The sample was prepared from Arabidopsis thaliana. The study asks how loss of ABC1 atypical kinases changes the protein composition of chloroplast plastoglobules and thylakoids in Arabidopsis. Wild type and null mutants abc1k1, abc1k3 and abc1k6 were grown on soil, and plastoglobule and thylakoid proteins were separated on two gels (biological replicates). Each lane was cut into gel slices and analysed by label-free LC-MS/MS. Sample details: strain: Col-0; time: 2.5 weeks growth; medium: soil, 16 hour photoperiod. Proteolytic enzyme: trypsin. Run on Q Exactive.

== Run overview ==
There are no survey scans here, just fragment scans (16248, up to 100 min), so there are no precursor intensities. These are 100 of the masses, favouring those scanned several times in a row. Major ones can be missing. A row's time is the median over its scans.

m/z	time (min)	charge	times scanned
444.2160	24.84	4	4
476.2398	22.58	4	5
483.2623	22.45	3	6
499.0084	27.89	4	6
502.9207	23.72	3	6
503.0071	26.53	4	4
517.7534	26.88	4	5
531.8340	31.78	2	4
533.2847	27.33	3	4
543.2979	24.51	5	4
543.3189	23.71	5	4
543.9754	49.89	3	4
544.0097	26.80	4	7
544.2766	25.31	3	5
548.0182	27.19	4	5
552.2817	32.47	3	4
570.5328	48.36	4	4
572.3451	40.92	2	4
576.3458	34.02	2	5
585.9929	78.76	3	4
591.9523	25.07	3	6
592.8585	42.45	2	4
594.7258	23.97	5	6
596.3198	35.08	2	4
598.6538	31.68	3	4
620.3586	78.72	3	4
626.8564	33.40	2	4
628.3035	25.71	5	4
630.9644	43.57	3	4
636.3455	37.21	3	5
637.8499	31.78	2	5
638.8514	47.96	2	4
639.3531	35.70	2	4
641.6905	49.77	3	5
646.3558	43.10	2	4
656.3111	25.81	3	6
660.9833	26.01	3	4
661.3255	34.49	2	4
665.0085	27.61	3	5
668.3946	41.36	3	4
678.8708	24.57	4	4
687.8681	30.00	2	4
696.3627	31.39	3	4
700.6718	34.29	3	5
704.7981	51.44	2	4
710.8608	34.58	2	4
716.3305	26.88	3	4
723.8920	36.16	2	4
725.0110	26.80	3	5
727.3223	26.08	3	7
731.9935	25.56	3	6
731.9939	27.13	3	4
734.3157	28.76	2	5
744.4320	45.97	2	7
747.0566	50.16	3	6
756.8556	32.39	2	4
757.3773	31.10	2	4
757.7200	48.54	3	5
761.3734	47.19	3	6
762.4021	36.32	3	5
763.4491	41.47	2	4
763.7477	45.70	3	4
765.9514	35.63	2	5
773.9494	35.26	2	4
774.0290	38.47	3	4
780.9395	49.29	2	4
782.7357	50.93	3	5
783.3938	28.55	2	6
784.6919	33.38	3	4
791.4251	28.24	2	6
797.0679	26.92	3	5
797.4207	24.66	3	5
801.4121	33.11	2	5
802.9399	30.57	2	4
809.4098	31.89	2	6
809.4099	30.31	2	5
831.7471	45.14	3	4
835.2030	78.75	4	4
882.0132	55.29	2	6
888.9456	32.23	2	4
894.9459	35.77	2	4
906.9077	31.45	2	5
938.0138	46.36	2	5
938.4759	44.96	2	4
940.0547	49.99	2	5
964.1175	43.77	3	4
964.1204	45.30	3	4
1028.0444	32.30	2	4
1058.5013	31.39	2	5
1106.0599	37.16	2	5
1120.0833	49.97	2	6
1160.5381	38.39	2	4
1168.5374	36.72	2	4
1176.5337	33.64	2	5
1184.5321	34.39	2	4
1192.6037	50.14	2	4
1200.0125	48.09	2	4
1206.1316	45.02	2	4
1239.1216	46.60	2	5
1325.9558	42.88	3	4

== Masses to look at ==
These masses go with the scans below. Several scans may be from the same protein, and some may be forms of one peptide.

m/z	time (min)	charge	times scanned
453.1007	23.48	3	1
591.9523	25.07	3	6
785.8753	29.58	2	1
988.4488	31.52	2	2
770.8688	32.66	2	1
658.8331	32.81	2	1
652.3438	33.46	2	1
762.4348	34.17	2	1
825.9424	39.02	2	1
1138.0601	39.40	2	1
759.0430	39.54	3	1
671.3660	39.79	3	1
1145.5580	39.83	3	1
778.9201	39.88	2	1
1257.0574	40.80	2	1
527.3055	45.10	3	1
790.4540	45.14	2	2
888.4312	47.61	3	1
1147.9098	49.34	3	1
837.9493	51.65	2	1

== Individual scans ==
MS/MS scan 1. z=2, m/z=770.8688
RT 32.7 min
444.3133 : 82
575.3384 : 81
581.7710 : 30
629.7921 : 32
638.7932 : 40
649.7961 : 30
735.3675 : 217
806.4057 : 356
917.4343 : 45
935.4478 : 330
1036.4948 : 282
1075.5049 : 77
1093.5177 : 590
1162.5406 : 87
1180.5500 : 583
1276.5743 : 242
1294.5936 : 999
Peptide call: FVNSGTEAC[Carbamidomethyl]MGVLR, 99%
Fragment ions: y_5 = 575.3384, y_6 = 735.3675, y_7 = 806.4057, y_8 = 935.4478, y_9 = 1036.4948, y_10 = 1093.5177, y_11 = 1180.5500, y_12 = 1294.5936, y_8-H2O = 917.4343, y_10-H2O = 1075.5049, y_11-H2O = 1162.5406, y_11-H2O^2 = 581.7710, y_12-H2O = 1276.5743, y_12-H2O^2 = 638.7932

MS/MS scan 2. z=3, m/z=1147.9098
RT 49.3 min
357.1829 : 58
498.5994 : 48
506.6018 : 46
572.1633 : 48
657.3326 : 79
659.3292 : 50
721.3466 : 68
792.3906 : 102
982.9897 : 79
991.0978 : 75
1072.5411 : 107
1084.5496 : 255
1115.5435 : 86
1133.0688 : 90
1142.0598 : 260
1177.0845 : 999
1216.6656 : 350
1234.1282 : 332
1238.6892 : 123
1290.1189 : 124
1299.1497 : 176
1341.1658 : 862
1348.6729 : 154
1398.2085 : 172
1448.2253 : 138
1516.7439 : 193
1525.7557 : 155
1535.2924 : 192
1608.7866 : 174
Peptide call: INFGDTLSQIANGFSSGSWDKPTLLAW[Dioxidation]GIADK, 35%
Fragment ions: y_6 = 721.3466, y_7 = 792.3906, y_11 = 1216.6656, y_20^2 = 1084.5496, y_22^2 = 1177.0845, y_25^2 = 1341.1658, y_27^2 = 1448.2253, y_29-NH3^2 = 1525.7557, b_10-NH3 = 1072.5411

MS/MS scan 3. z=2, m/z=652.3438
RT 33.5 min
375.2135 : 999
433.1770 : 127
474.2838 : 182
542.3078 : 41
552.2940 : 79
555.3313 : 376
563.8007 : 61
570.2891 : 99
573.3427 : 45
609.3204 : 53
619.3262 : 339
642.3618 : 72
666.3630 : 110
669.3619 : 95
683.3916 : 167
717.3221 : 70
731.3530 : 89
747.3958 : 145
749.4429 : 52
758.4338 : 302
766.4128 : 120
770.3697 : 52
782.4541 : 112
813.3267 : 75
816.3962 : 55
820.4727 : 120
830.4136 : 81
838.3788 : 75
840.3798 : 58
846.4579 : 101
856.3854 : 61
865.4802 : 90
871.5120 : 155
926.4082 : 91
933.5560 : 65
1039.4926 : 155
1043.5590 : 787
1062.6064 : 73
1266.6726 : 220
Peptide call: LM[Oxidation]GDLGQVVPMK, 99%
Fragment ions: y_3 = 375.2135, y_4 = 474.2838, y_5 = 573.3427, y_7 = 758.4338, y_8 = 871.5120, y_10 = 1043.5590, b_4 = 433.1770, b_7 = 731.3530, b_8 = 830.4136, b_8-CH4SO = 766.4128, b_9-CH4SO = 865.4802

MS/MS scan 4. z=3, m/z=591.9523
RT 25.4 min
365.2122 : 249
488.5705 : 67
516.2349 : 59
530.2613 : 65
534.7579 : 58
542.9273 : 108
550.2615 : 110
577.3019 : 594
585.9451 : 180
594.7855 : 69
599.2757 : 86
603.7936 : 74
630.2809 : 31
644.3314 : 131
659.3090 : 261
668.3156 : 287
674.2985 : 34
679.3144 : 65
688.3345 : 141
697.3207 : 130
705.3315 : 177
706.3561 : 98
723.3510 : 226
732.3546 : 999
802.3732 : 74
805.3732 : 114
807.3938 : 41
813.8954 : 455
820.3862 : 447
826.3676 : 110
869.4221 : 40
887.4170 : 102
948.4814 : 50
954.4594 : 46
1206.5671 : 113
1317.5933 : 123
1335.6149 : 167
Peptide call: FYKEEEKNEPDFAK, 99%
Fragment ions: y_3 = 365.2122, y_5 = 577.3019, y_7 = 820.3862, y_8 = 948.4814, y_10 = 1206.5671, y_10^2 = 603.7936, y_11 = 1335.6149, y_11^2 = 668.3156, y_12^2 = 732.3546, y_12^3 = 488.5705, y_13^2 = 813.8954, y_13^3 = 542.9273, b_5 = 697.3207, b_6 = 826.3676, b_7 = 954.4594, b_8^2 = 534.7579, b_9^2 = 599.2757, y_6-H2O = 688.3345, y_7-H2O = 802.3732, y_9-H2O^2 = 530.2613, y_10-H2O^2 = 594.7855, y_11-H2O = 1317.5933, y_11-H2O^2 = 659.3090, y_12-H2O^2 = 723.3510, b_4-H2O = 550.2615, b_5-H2O = 679.3144, b_13-H2O^2 = 805.3732, precursor-H2O^3 = 585.9451, precursor^2 = 887.4170, internal-KEEE = 516.2349

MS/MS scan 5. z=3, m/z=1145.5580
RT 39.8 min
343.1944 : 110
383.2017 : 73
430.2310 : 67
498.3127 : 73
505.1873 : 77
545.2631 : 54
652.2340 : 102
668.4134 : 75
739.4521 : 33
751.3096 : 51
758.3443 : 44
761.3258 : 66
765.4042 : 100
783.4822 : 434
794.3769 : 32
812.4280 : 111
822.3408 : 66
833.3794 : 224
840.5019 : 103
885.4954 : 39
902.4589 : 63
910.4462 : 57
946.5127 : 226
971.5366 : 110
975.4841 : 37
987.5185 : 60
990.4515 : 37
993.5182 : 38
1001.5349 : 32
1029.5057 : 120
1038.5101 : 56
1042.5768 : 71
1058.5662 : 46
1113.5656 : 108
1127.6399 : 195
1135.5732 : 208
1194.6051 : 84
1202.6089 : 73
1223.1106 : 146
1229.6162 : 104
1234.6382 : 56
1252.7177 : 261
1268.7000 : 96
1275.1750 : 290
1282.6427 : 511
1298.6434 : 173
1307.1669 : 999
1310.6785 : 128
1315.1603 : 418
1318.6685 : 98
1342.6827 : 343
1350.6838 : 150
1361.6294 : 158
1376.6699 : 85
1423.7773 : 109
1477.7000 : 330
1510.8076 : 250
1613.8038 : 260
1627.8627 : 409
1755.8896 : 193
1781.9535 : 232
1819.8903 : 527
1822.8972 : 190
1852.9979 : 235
Peptide call: DIMEM[Dioxidation]VAPAGPM[Oxidation]YQAGTLSGNPLAMTAGIHTLK, 65% or DIM[Dioxidation]EMVAPAGPM[Oxidation]YQAGTLSGNPLAMTAGIHTLK, 20%
The fragments leave the site open.
Fragment ions, taking the likeliest candidate: y_4 = 498.3127, y_6 = 668.4134, y_7 = 739.4521, y_8 = 840.5019, y_9 = 971.5366, y_10 = 1042.5768, y_12 = 1252.7177, y_14 = 1423.7773, y_15 = 1510.8076, y_18 = 1781.9535, y_19 = 1852.9979, y_23^2 = 1194.6051, y_24^2 = 1223.1106, y_26^2 = 1307.1669, y_27^2 = 1342.6827, b_5 = 652.2340, b_6 = 751.3096, b_7 = 822.3408, y_26-CH4SO^2 = 1275.1750, y_26-NH3^2 = 1298.6434, y_27-CH4SO^2 = 1310.6785

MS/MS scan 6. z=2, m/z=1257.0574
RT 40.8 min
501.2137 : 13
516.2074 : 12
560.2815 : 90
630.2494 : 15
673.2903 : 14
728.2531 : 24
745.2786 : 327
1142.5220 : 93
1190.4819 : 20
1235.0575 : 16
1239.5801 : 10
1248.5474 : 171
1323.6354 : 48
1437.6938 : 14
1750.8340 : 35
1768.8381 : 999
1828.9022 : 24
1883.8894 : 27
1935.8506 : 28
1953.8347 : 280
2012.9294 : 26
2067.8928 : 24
Peptide call: NDRDEDPSFNPFGFVTDNPSSR, 90%
Fragment ions: y_5 = 560.2815, y_12 = 1323.6354, y_13 = 1437.6938, y_16 = 1768.8381, y_17 = 1883.8894, y_18 = 2012.9294, y_20^2 = 1142.5220, b_4 = 501.2137, b_5 = 630.2494, b_6 = 745.2786, b_10 = 1190.4819, b_17 = 1953.8347, b_18 = 2067.8928, y_16-H2O = 1750.8340, b_6-NH3 = 728.2531, b_17-H2O = 1935.8506, precursor-NH3^2 = 1248.5474, internal-DRDE = 516.2074

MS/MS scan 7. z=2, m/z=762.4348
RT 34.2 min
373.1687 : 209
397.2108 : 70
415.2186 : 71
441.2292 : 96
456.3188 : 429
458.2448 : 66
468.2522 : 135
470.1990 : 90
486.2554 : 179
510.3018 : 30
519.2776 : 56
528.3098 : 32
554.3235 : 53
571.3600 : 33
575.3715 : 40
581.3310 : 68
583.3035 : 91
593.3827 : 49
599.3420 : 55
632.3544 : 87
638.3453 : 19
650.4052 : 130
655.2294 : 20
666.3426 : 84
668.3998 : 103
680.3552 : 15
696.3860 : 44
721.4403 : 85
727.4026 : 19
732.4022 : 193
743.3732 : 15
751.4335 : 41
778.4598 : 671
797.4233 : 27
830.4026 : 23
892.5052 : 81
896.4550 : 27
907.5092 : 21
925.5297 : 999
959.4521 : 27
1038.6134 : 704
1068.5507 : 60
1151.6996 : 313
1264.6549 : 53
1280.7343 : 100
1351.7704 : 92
Peptide call: ATAELLFGAGHPVIK, 99%
Fragment ions: y_4 = 456.3188, y_5 = 593.3827, y_6 = 650.4052, y_7 = 721.4403, y_8 = 778.4598, y_9 = 925.5297, y_10 = 1038.6134, y_11 = 1151.6996, y_12 = 1280.7343, y_13 = 1351.7704, b_4 = 373.1687, b_5 = 486.2554, b_6 = 599.3420, b_11 = 1068.5507, b_12^2 = 583.3035, b_13 = 1264.6549, y_12-NH3^2 = 632.3544, b_5-H2O = 468.2522, b_6-H2O = 581.3310, internal-TAEL = 415.2186

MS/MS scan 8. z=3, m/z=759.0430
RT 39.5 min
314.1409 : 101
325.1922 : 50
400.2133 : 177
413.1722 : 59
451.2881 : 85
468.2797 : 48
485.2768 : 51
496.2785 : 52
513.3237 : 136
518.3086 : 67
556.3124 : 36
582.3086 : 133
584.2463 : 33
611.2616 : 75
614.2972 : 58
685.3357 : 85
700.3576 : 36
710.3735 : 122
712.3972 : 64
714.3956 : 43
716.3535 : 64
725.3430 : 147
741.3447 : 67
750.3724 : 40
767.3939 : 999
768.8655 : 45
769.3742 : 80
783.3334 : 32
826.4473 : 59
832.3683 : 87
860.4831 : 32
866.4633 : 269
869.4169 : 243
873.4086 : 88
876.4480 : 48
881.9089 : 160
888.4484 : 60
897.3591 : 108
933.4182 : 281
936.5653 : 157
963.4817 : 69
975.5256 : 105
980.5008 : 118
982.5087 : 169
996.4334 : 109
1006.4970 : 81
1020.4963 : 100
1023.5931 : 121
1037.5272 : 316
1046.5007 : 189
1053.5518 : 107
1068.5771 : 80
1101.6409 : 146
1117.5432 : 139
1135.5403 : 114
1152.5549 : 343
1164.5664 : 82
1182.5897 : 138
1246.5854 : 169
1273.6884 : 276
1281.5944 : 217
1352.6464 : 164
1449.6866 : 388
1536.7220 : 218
Peptide call: SAIQLPESPAEDGNVGQMLYR, 99%
Fragment ions: y_4 = 582.3086, y_5 = 710.3735, y_6 = 767.3939, y_7 = 866.4633, y_8 = 980.5008, y_9 = 1037.5272, y_10 = 1152.5549, y_11 = 1281.5944, y_12 = 1352.6464, y_13 = 1449.6866, y_13^2 = 725.3430, y_14 = 1536.7220, y_14^2 = 768.8655, y_16^2 = 881.9089, b_4 = 400.2133, b_8 = 826.4473, y_6-NH3 = 750.3724, y_8-NH3 = 963.4817, y_9-NH3 = 1020.4963, y_10-NH3 = 1135.5403, y_13-H2O^2 = 716.3535, y_16-NH3^2 = 873.4086, b_5-NH3 = 496.2785, internal-PAED = 413.1722, y_14^2 iso1 = 769.3742

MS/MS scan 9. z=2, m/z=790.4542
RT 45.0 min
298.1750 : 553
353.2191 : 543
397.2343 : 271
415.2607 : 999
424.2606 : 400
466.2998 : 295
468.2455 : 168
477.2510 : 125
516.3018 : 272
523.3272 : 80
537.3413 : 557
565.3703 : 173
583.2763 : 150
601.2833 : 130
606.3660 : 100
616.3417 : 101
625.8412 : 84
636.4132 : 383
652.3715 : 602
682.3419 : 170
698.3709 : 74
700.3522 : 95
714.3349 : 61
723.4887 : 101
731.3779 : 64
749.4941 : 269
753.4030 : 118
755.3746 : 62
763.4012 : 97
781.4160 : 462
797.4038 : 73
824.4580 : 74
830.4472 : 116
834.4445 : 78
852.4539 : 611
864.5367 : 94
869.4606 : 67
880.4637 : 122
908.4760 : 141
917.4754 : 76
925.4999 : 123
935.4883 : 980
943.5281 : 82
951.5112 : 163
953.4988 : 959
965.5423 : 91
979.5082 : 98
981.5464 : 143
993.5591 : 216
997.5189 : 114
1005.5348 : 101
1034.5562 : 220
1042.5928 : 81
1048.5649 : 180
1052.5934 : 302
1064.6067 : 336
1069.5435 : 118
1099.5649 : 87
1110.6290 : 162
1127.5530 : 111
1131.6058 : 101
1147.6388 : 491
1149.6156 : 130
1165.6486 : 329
Peptide call: VLPGVVALDEATPVTV, 90%
Fragment ions: y_4 = 415.2607, y_5 = 516.3018, b_5 = 466.2998, b_6 = 565.3703, b_7 = 636.4132, b_8 = 749.4941, b_10 = 993.5591, b_11 = 1064.6067, b_12 = 1165.6486, y_7-H2O = 698.3709, y_10-H2O = 997.5189, b_12-H2O = 1147.6388, internal-TPV = 298.1750, internal-PGVV = 353.2191, internal-PGVVAL = 537.3413

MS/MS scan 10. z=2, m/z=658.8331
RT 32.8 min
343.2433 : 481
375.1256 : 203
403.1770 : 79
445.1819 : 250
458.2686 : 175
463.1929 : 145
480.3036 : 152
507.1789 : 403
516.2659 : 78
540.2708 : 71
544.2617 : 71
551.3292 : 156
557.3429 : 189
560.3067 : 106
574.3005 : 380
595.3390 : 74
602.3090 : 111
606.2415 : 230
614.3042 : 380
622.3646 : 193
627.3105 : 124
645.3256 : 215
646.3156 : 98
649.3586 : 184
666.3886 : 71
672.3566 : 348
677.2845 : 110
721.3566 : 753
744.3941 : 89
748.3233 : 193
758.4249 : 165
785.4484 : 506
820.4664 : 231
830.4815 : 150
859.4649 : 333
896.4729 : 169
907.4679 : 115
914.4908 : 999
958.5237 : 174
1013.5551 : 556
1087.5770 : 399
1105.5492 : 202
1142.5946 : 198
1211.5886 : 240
Peptide call: SSEVELDVDPVK, 99%
Fragment ions: y_4 = 458.2686, y_6 = 672.3566, y_7 = 785.4484, y_8 = 914.4908, y_9 = 1013.5551, y_10 = 1142.5946, b_4 = 403.1770, y_8-H2O = 896.4729, b_6-H2O = 627.3105

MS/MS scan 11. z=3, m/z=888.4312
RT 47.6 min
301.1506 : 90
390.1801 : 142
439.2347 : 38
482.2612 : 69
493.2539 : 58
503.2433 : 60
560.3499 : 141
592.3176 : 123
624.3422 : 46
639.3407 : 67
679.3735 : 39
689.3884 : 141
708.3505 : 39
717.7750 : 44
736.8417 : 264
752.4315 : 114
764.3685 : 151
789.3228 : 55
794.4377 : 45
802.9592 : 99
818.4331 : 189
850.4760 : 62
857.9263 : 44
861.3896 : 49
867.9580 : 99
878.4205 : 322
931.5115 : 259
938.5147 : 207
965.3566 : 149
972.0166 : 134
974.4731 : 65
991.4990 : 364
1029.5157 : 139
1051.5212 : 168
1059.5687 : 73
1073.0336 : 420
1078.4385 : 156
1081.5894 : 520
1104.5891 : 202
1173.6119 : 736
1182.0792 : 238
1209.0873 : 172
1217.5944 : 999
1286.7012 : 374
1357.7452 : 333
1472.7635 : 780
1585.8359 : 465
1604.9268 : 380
Peptide call: TQAW[Dioxidation]SDEDLLDALNQLEEGLKDK, 90%
Fragment ions: y_5 = 560.3499, y_6 = 689.3884, y_7 = 818.4331, y_8 = 931.5115, y_9 = 1059.5687, y_10 = 1173.6119, y_11 = 1286.7012, y_12 = 1357.7452, y_12^2 = 679.3735, y_13 = 1472.7635, y_14 = 1585.8359, y_17^2 = 972.0166, y_18^2 = 1029.5157, y_19^2 = 1073.0336, y_20^2 = 1182.0792, y_21^2 = 1217.5944, b_3 = 301.1506, b_8 = 965.3566, b_9 = 1078.4385, y_21-NH3^2 = 1209.0873

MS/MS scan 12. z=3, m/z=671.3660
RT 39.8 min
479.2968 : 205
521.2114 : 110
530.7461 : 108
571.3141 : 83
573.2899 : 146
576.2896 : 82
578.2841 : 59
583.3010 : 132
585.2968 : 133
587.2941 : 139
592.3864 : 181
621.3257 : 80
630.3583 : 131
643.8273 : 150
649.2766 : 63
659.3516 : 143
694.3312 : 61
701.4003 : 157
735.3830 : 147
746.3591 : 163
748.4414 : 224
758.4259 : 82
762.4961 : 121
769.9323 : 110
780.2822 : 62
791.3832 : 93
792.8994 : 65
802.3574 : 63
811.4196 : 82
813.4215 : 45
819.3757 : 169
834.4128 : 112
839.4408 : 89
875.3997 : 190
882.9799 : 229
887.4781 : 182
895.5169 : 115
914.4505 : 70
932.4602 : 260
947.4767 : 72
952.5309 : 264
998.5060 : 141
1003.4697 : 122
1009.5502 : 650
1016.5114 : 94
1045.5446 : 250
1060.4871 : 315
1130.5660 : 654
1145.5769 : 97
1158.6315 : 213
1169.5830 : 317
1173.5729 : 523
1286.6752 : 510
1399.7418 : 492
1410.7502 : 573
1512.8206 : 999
Peptide call: none found

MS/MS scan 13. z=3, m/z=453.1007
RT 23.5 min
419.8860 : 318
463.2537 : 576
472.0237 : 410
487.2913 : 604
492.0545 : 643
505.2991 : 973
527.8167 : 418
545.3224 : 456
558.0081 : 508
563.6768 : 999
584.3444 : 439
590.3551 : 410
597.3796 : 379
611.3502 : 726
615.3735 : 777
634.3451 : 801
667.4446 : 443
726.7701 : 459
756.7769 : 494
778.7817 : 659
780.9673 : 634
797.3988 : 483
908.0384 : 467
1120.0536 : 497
Peptide call: no peptide assigned

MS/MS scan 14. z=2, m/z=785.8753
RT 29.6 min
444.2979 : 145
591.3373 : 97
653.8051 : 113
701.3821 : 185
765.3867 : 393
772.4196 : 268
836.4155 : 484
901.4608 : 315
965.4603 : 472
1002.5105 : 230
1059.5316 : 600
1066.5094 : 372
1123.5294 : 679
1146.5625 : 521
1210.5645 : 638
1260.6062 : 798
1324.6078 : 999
Against scan 1, this peptide measures about 30.01 Da heavier. Moved by the same mass: scan 1's y_6 to 765.3867, y_7 to 836.4155, y_8 to 965.4603, y_9 to 1066.5094, y_10 to 1123.5294.
Peptide call: FVNSGTEAC[Propionamide]M[Oxidation]GVLR, 90%
Fragment ions: y_4 = 444.2979, y_5 = 591.3373, y_6 = 765.3867, y_7 = 836.4155, y_8 = 965.4603, y_9 = 1066.5094, y_10 = 1123.5294, y_11 = 1210.5645, y_12 = 1324.6078, y_6-CH4SO = 701.3821, y_7-CH4SO = 772.4196, y_8-CH4SO = 901.4608, y_9-CH4SO = 1002.5105, y_10-CH4SO = 1059.5316, y_11-CH4SO = 1146.5625, y_12-CH4SO = 1260.6062, y_12-H2O^2 = 653.8051

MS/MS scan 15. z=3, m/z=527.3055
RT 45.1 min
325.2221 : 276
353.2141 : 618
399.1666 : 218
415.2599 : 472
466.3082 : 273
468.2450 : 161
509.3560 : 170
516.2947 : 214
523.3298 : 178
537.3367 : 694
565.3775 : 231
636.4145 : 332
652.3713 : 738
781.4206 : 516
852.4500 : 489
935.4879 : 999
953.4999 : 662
Same neutral mass as scan 9, in a different charge state and at about the same time. Recurring here: scan 9's b_5, b_6, b_7 and y_4.
Peptide call: VLPGVVALDEATPVTV, 90%
Fragment ions: y_4 = 415.2599, b_5 = 466.3082, b_6 = 565.3775, b_7 = 636.4145

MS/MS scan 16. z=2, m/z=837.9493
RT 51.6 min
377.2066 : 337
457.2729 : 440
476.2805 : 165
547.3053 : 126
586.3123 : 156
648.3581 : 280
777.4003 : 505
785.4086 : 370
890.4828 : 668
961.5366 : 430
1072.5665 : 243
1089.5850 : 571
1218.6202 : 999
Peptide call: [Formyl]-TTLLEQALETAVTEK, 60% or T[Formyl]TLLEQALETAVTEK, 15% or TT[Formyl]LLEQALETAVTEK, 15%
The fragments leave the site open.
Fragment ions, taking the likeliest candidate: y_3 = 377.2066, y_4 = 476.2805, y_5 = 547.3053, y_6 = 648.3581, y_7 = 777.4003, y_8 = 890.4828, y_9 = 961.5366, y_10 = 1089.5850, y_11 = 1218.6202, b_4 = 457.2729, b_5 = 586.3123, b_7 = 785.4086, y_10-NH3 = 1072.5665

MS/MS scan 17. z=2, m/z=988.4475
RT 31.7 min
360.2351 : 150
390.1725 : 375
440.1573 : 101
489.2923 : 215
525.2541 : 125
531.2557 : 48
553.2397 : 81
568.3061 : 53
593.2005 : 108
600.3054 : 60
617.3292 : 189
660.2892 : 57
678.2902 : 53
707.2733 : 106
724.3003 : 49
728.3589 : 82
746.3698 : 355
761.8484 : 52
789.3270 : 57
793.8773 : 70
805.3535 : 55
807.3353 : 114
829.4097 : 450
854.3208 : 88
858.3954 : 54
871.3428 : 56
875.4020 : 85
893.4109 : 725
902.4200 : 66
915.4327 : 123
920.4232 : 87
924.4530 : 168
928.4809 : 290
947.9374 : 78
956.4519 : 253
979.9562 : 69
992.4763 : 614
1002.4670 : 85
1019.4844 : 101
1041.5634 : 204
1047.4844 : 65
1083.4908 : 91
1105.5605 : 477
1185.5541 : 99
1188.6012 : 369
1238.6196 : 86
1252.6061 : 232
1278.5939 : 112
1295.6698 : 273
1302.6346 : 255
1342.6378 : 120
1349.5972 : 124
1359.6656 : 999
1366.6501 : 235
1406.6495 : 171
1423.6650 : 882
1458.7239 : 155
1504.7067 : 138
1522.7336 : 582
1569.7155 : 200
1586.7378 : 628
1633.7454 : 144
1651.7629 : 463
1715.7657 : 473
Peptide call: no confident match

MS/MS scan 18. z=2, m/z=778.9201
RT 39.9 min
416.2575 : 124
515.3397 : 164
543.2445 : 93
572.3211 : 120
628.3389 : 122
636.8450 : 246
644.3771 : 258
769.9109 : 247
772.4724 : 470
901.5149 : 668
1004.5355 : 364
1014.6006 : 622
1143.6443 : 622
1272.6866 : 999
Peptide call: GGGIEELEKEVAGLR, 99%
Fragment ions: y_6 = 644.3771, y_7 = 772.4724, y_8 = 901.5149, y_9 = 1014.6006, y_10 = 1143.6443, y_10^2 = 572.3211, y_11 = 1272.6866, y_11^2 = 636.8450, b_6 = 543.2445, y_11-NH3^2 = 628.3389, precursor-H2O^2 = 769.9109

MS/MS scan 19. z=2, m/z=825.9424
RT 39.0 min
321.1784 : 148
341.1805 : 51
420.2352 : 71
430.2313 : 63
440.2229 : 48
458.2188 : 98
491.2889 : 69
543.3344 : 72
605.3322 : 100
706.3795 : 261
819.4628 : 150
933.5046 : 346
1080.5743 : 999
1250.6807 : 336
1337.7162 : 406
Peptide call: LAESGIFNLTNAVSSK, 99%
Fragment ions: y_3 = 321.1784, y_5 = 491.2889, y_6 = 605.3322, y_7 = 706.3795, y_8 = 819.4628, y_9 = 933.5046, y_10 = 1080.5743, y_12 = 1250.6807, y_13 = 1337.7162

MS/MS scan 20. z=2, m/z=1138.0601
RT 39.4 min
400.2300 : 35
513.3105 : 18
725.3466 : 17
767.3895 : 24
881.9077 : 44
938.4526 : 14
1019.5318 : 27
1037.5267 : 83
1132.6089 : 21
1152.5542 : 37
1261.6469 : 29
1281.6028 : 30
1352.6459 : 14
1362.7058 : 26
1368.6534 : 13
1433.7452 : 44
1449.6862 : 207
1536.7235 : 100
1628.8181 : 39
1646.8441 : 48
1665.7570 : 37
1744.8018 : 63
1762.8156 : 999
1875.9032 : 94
The same neutral mass as scan 8, in a different charge state and at about the same time. Recurring here: scan 8's y_9, y_10, y_11, y_12, y_13, y_13^2, y_14 and y_16^2.
Peptide call: SAIQLPESPAEDGNVGQMLYR, 99%
Fragment ions: y_6 = 767.3895, y_9 = 1037.5267, y_10 = 1152.5542, y_11 = 1281.6028, y_12 = 1352.6459, y_13 = 1449.6862, y_13^2 = 725.3466, y_14 = 1536.7235, y_15 = 1665.7570, y_16 = 1762.8156, y_16^2 = 881.9077, y_17 = 1875.9032, y_17^2 = 938.4526, b_5 = 513.3105, y_16-H2O = 1744.8018

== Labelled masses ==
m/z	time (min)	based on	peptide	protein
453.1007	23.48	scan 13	unknown	-
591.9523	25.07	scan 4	FYKEEEKNEPDFAK	At1g56190
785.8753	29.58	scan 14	FVNSGTEAC[Propionamide]M[Oxidation]GVLR	GSA2 (or a close relative)
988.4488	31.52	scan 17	unknown	-
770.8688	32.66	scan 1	FVNSGTEAC[Carbamidomethyl]MGVLR	GSA2 (or a close relative)
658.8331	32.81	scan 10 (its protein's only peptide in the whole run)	SSEVELDVDPVK	Cytochrome C oxidase subunit (A0A1P8AZJ4) (rests on one peptide)
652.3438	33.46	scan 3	LM[Oxidation]GDLGQVVPMK	At2g20360
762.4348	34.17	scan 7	ATAELLFGAGHPVIK	ASP5
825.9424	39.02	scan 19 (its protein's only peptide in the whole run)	LAESGIFNLTNAVSSK	HER2 (rests on one peptide)
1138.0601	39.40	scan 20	SAIQLPESPAEDGNVGQMLYR	hypothetical protein (A0A178W824)
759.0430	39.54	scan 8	SAIQLPESPAEDGNVGQMLYR	hypothetical protein (A0A178W824)
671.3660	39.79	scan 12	unknown	-
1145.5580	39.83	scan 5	DIMEM[Dioxidation]VAPAGPM[Oxidation]YQAGTLSGNPLAMTAGIHTLK (site uncertain)	GSA2 (or a close relative)
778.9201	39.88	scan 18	GGGIEELEKEVAGLR	PMD2
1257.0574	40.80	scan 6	NDRDEDPSFNPFGFVTDNPSSR	hypothetical protein (A0A178W824)
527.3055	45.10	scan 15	VLPGVVALDEATPVTV	At1g56190
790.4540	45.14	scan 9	VLPGVVALDEATPVTV	At1g56190
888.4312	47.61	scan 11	TQAW[Dioxidation]SDEDLLDALNQLEEGLKDK	VHA-H
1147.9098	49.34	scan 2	INFGDTLSQIANGFSSGSWDKPTLLAW[Dioxidation]GIADK (only a guess)	hypothetical protein (A0A178W824), if the peptide is right
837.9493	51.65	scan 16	[Formyl]-TTLLEQALETAVTEK (site uncertain)	RAF1.1

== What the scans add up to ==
- Scans 1, 5 and 14: 2 peptides of Glutamate-1-semialdehyde 2,1-aminomutase 2, chloroplastic (GSA2, Q42522). These scans cover residues 158-171 and 328-360 of its 472 residues. Each could also come from a close relative.
- Scans 4, 9 and 15: 2 peptides of Phosphoglycerate kinase 2, chloroplastic (At1g56190, P50318). These scans cover residues 195-208 and 463-478 of its 478 residues.
- Scans 6, 8 and 20: 2 peptides of hypothetical protein (At1g52510, A0A178W824). These scans cover residues 52-94 of its 380 residues. Scan 2 may belong here too.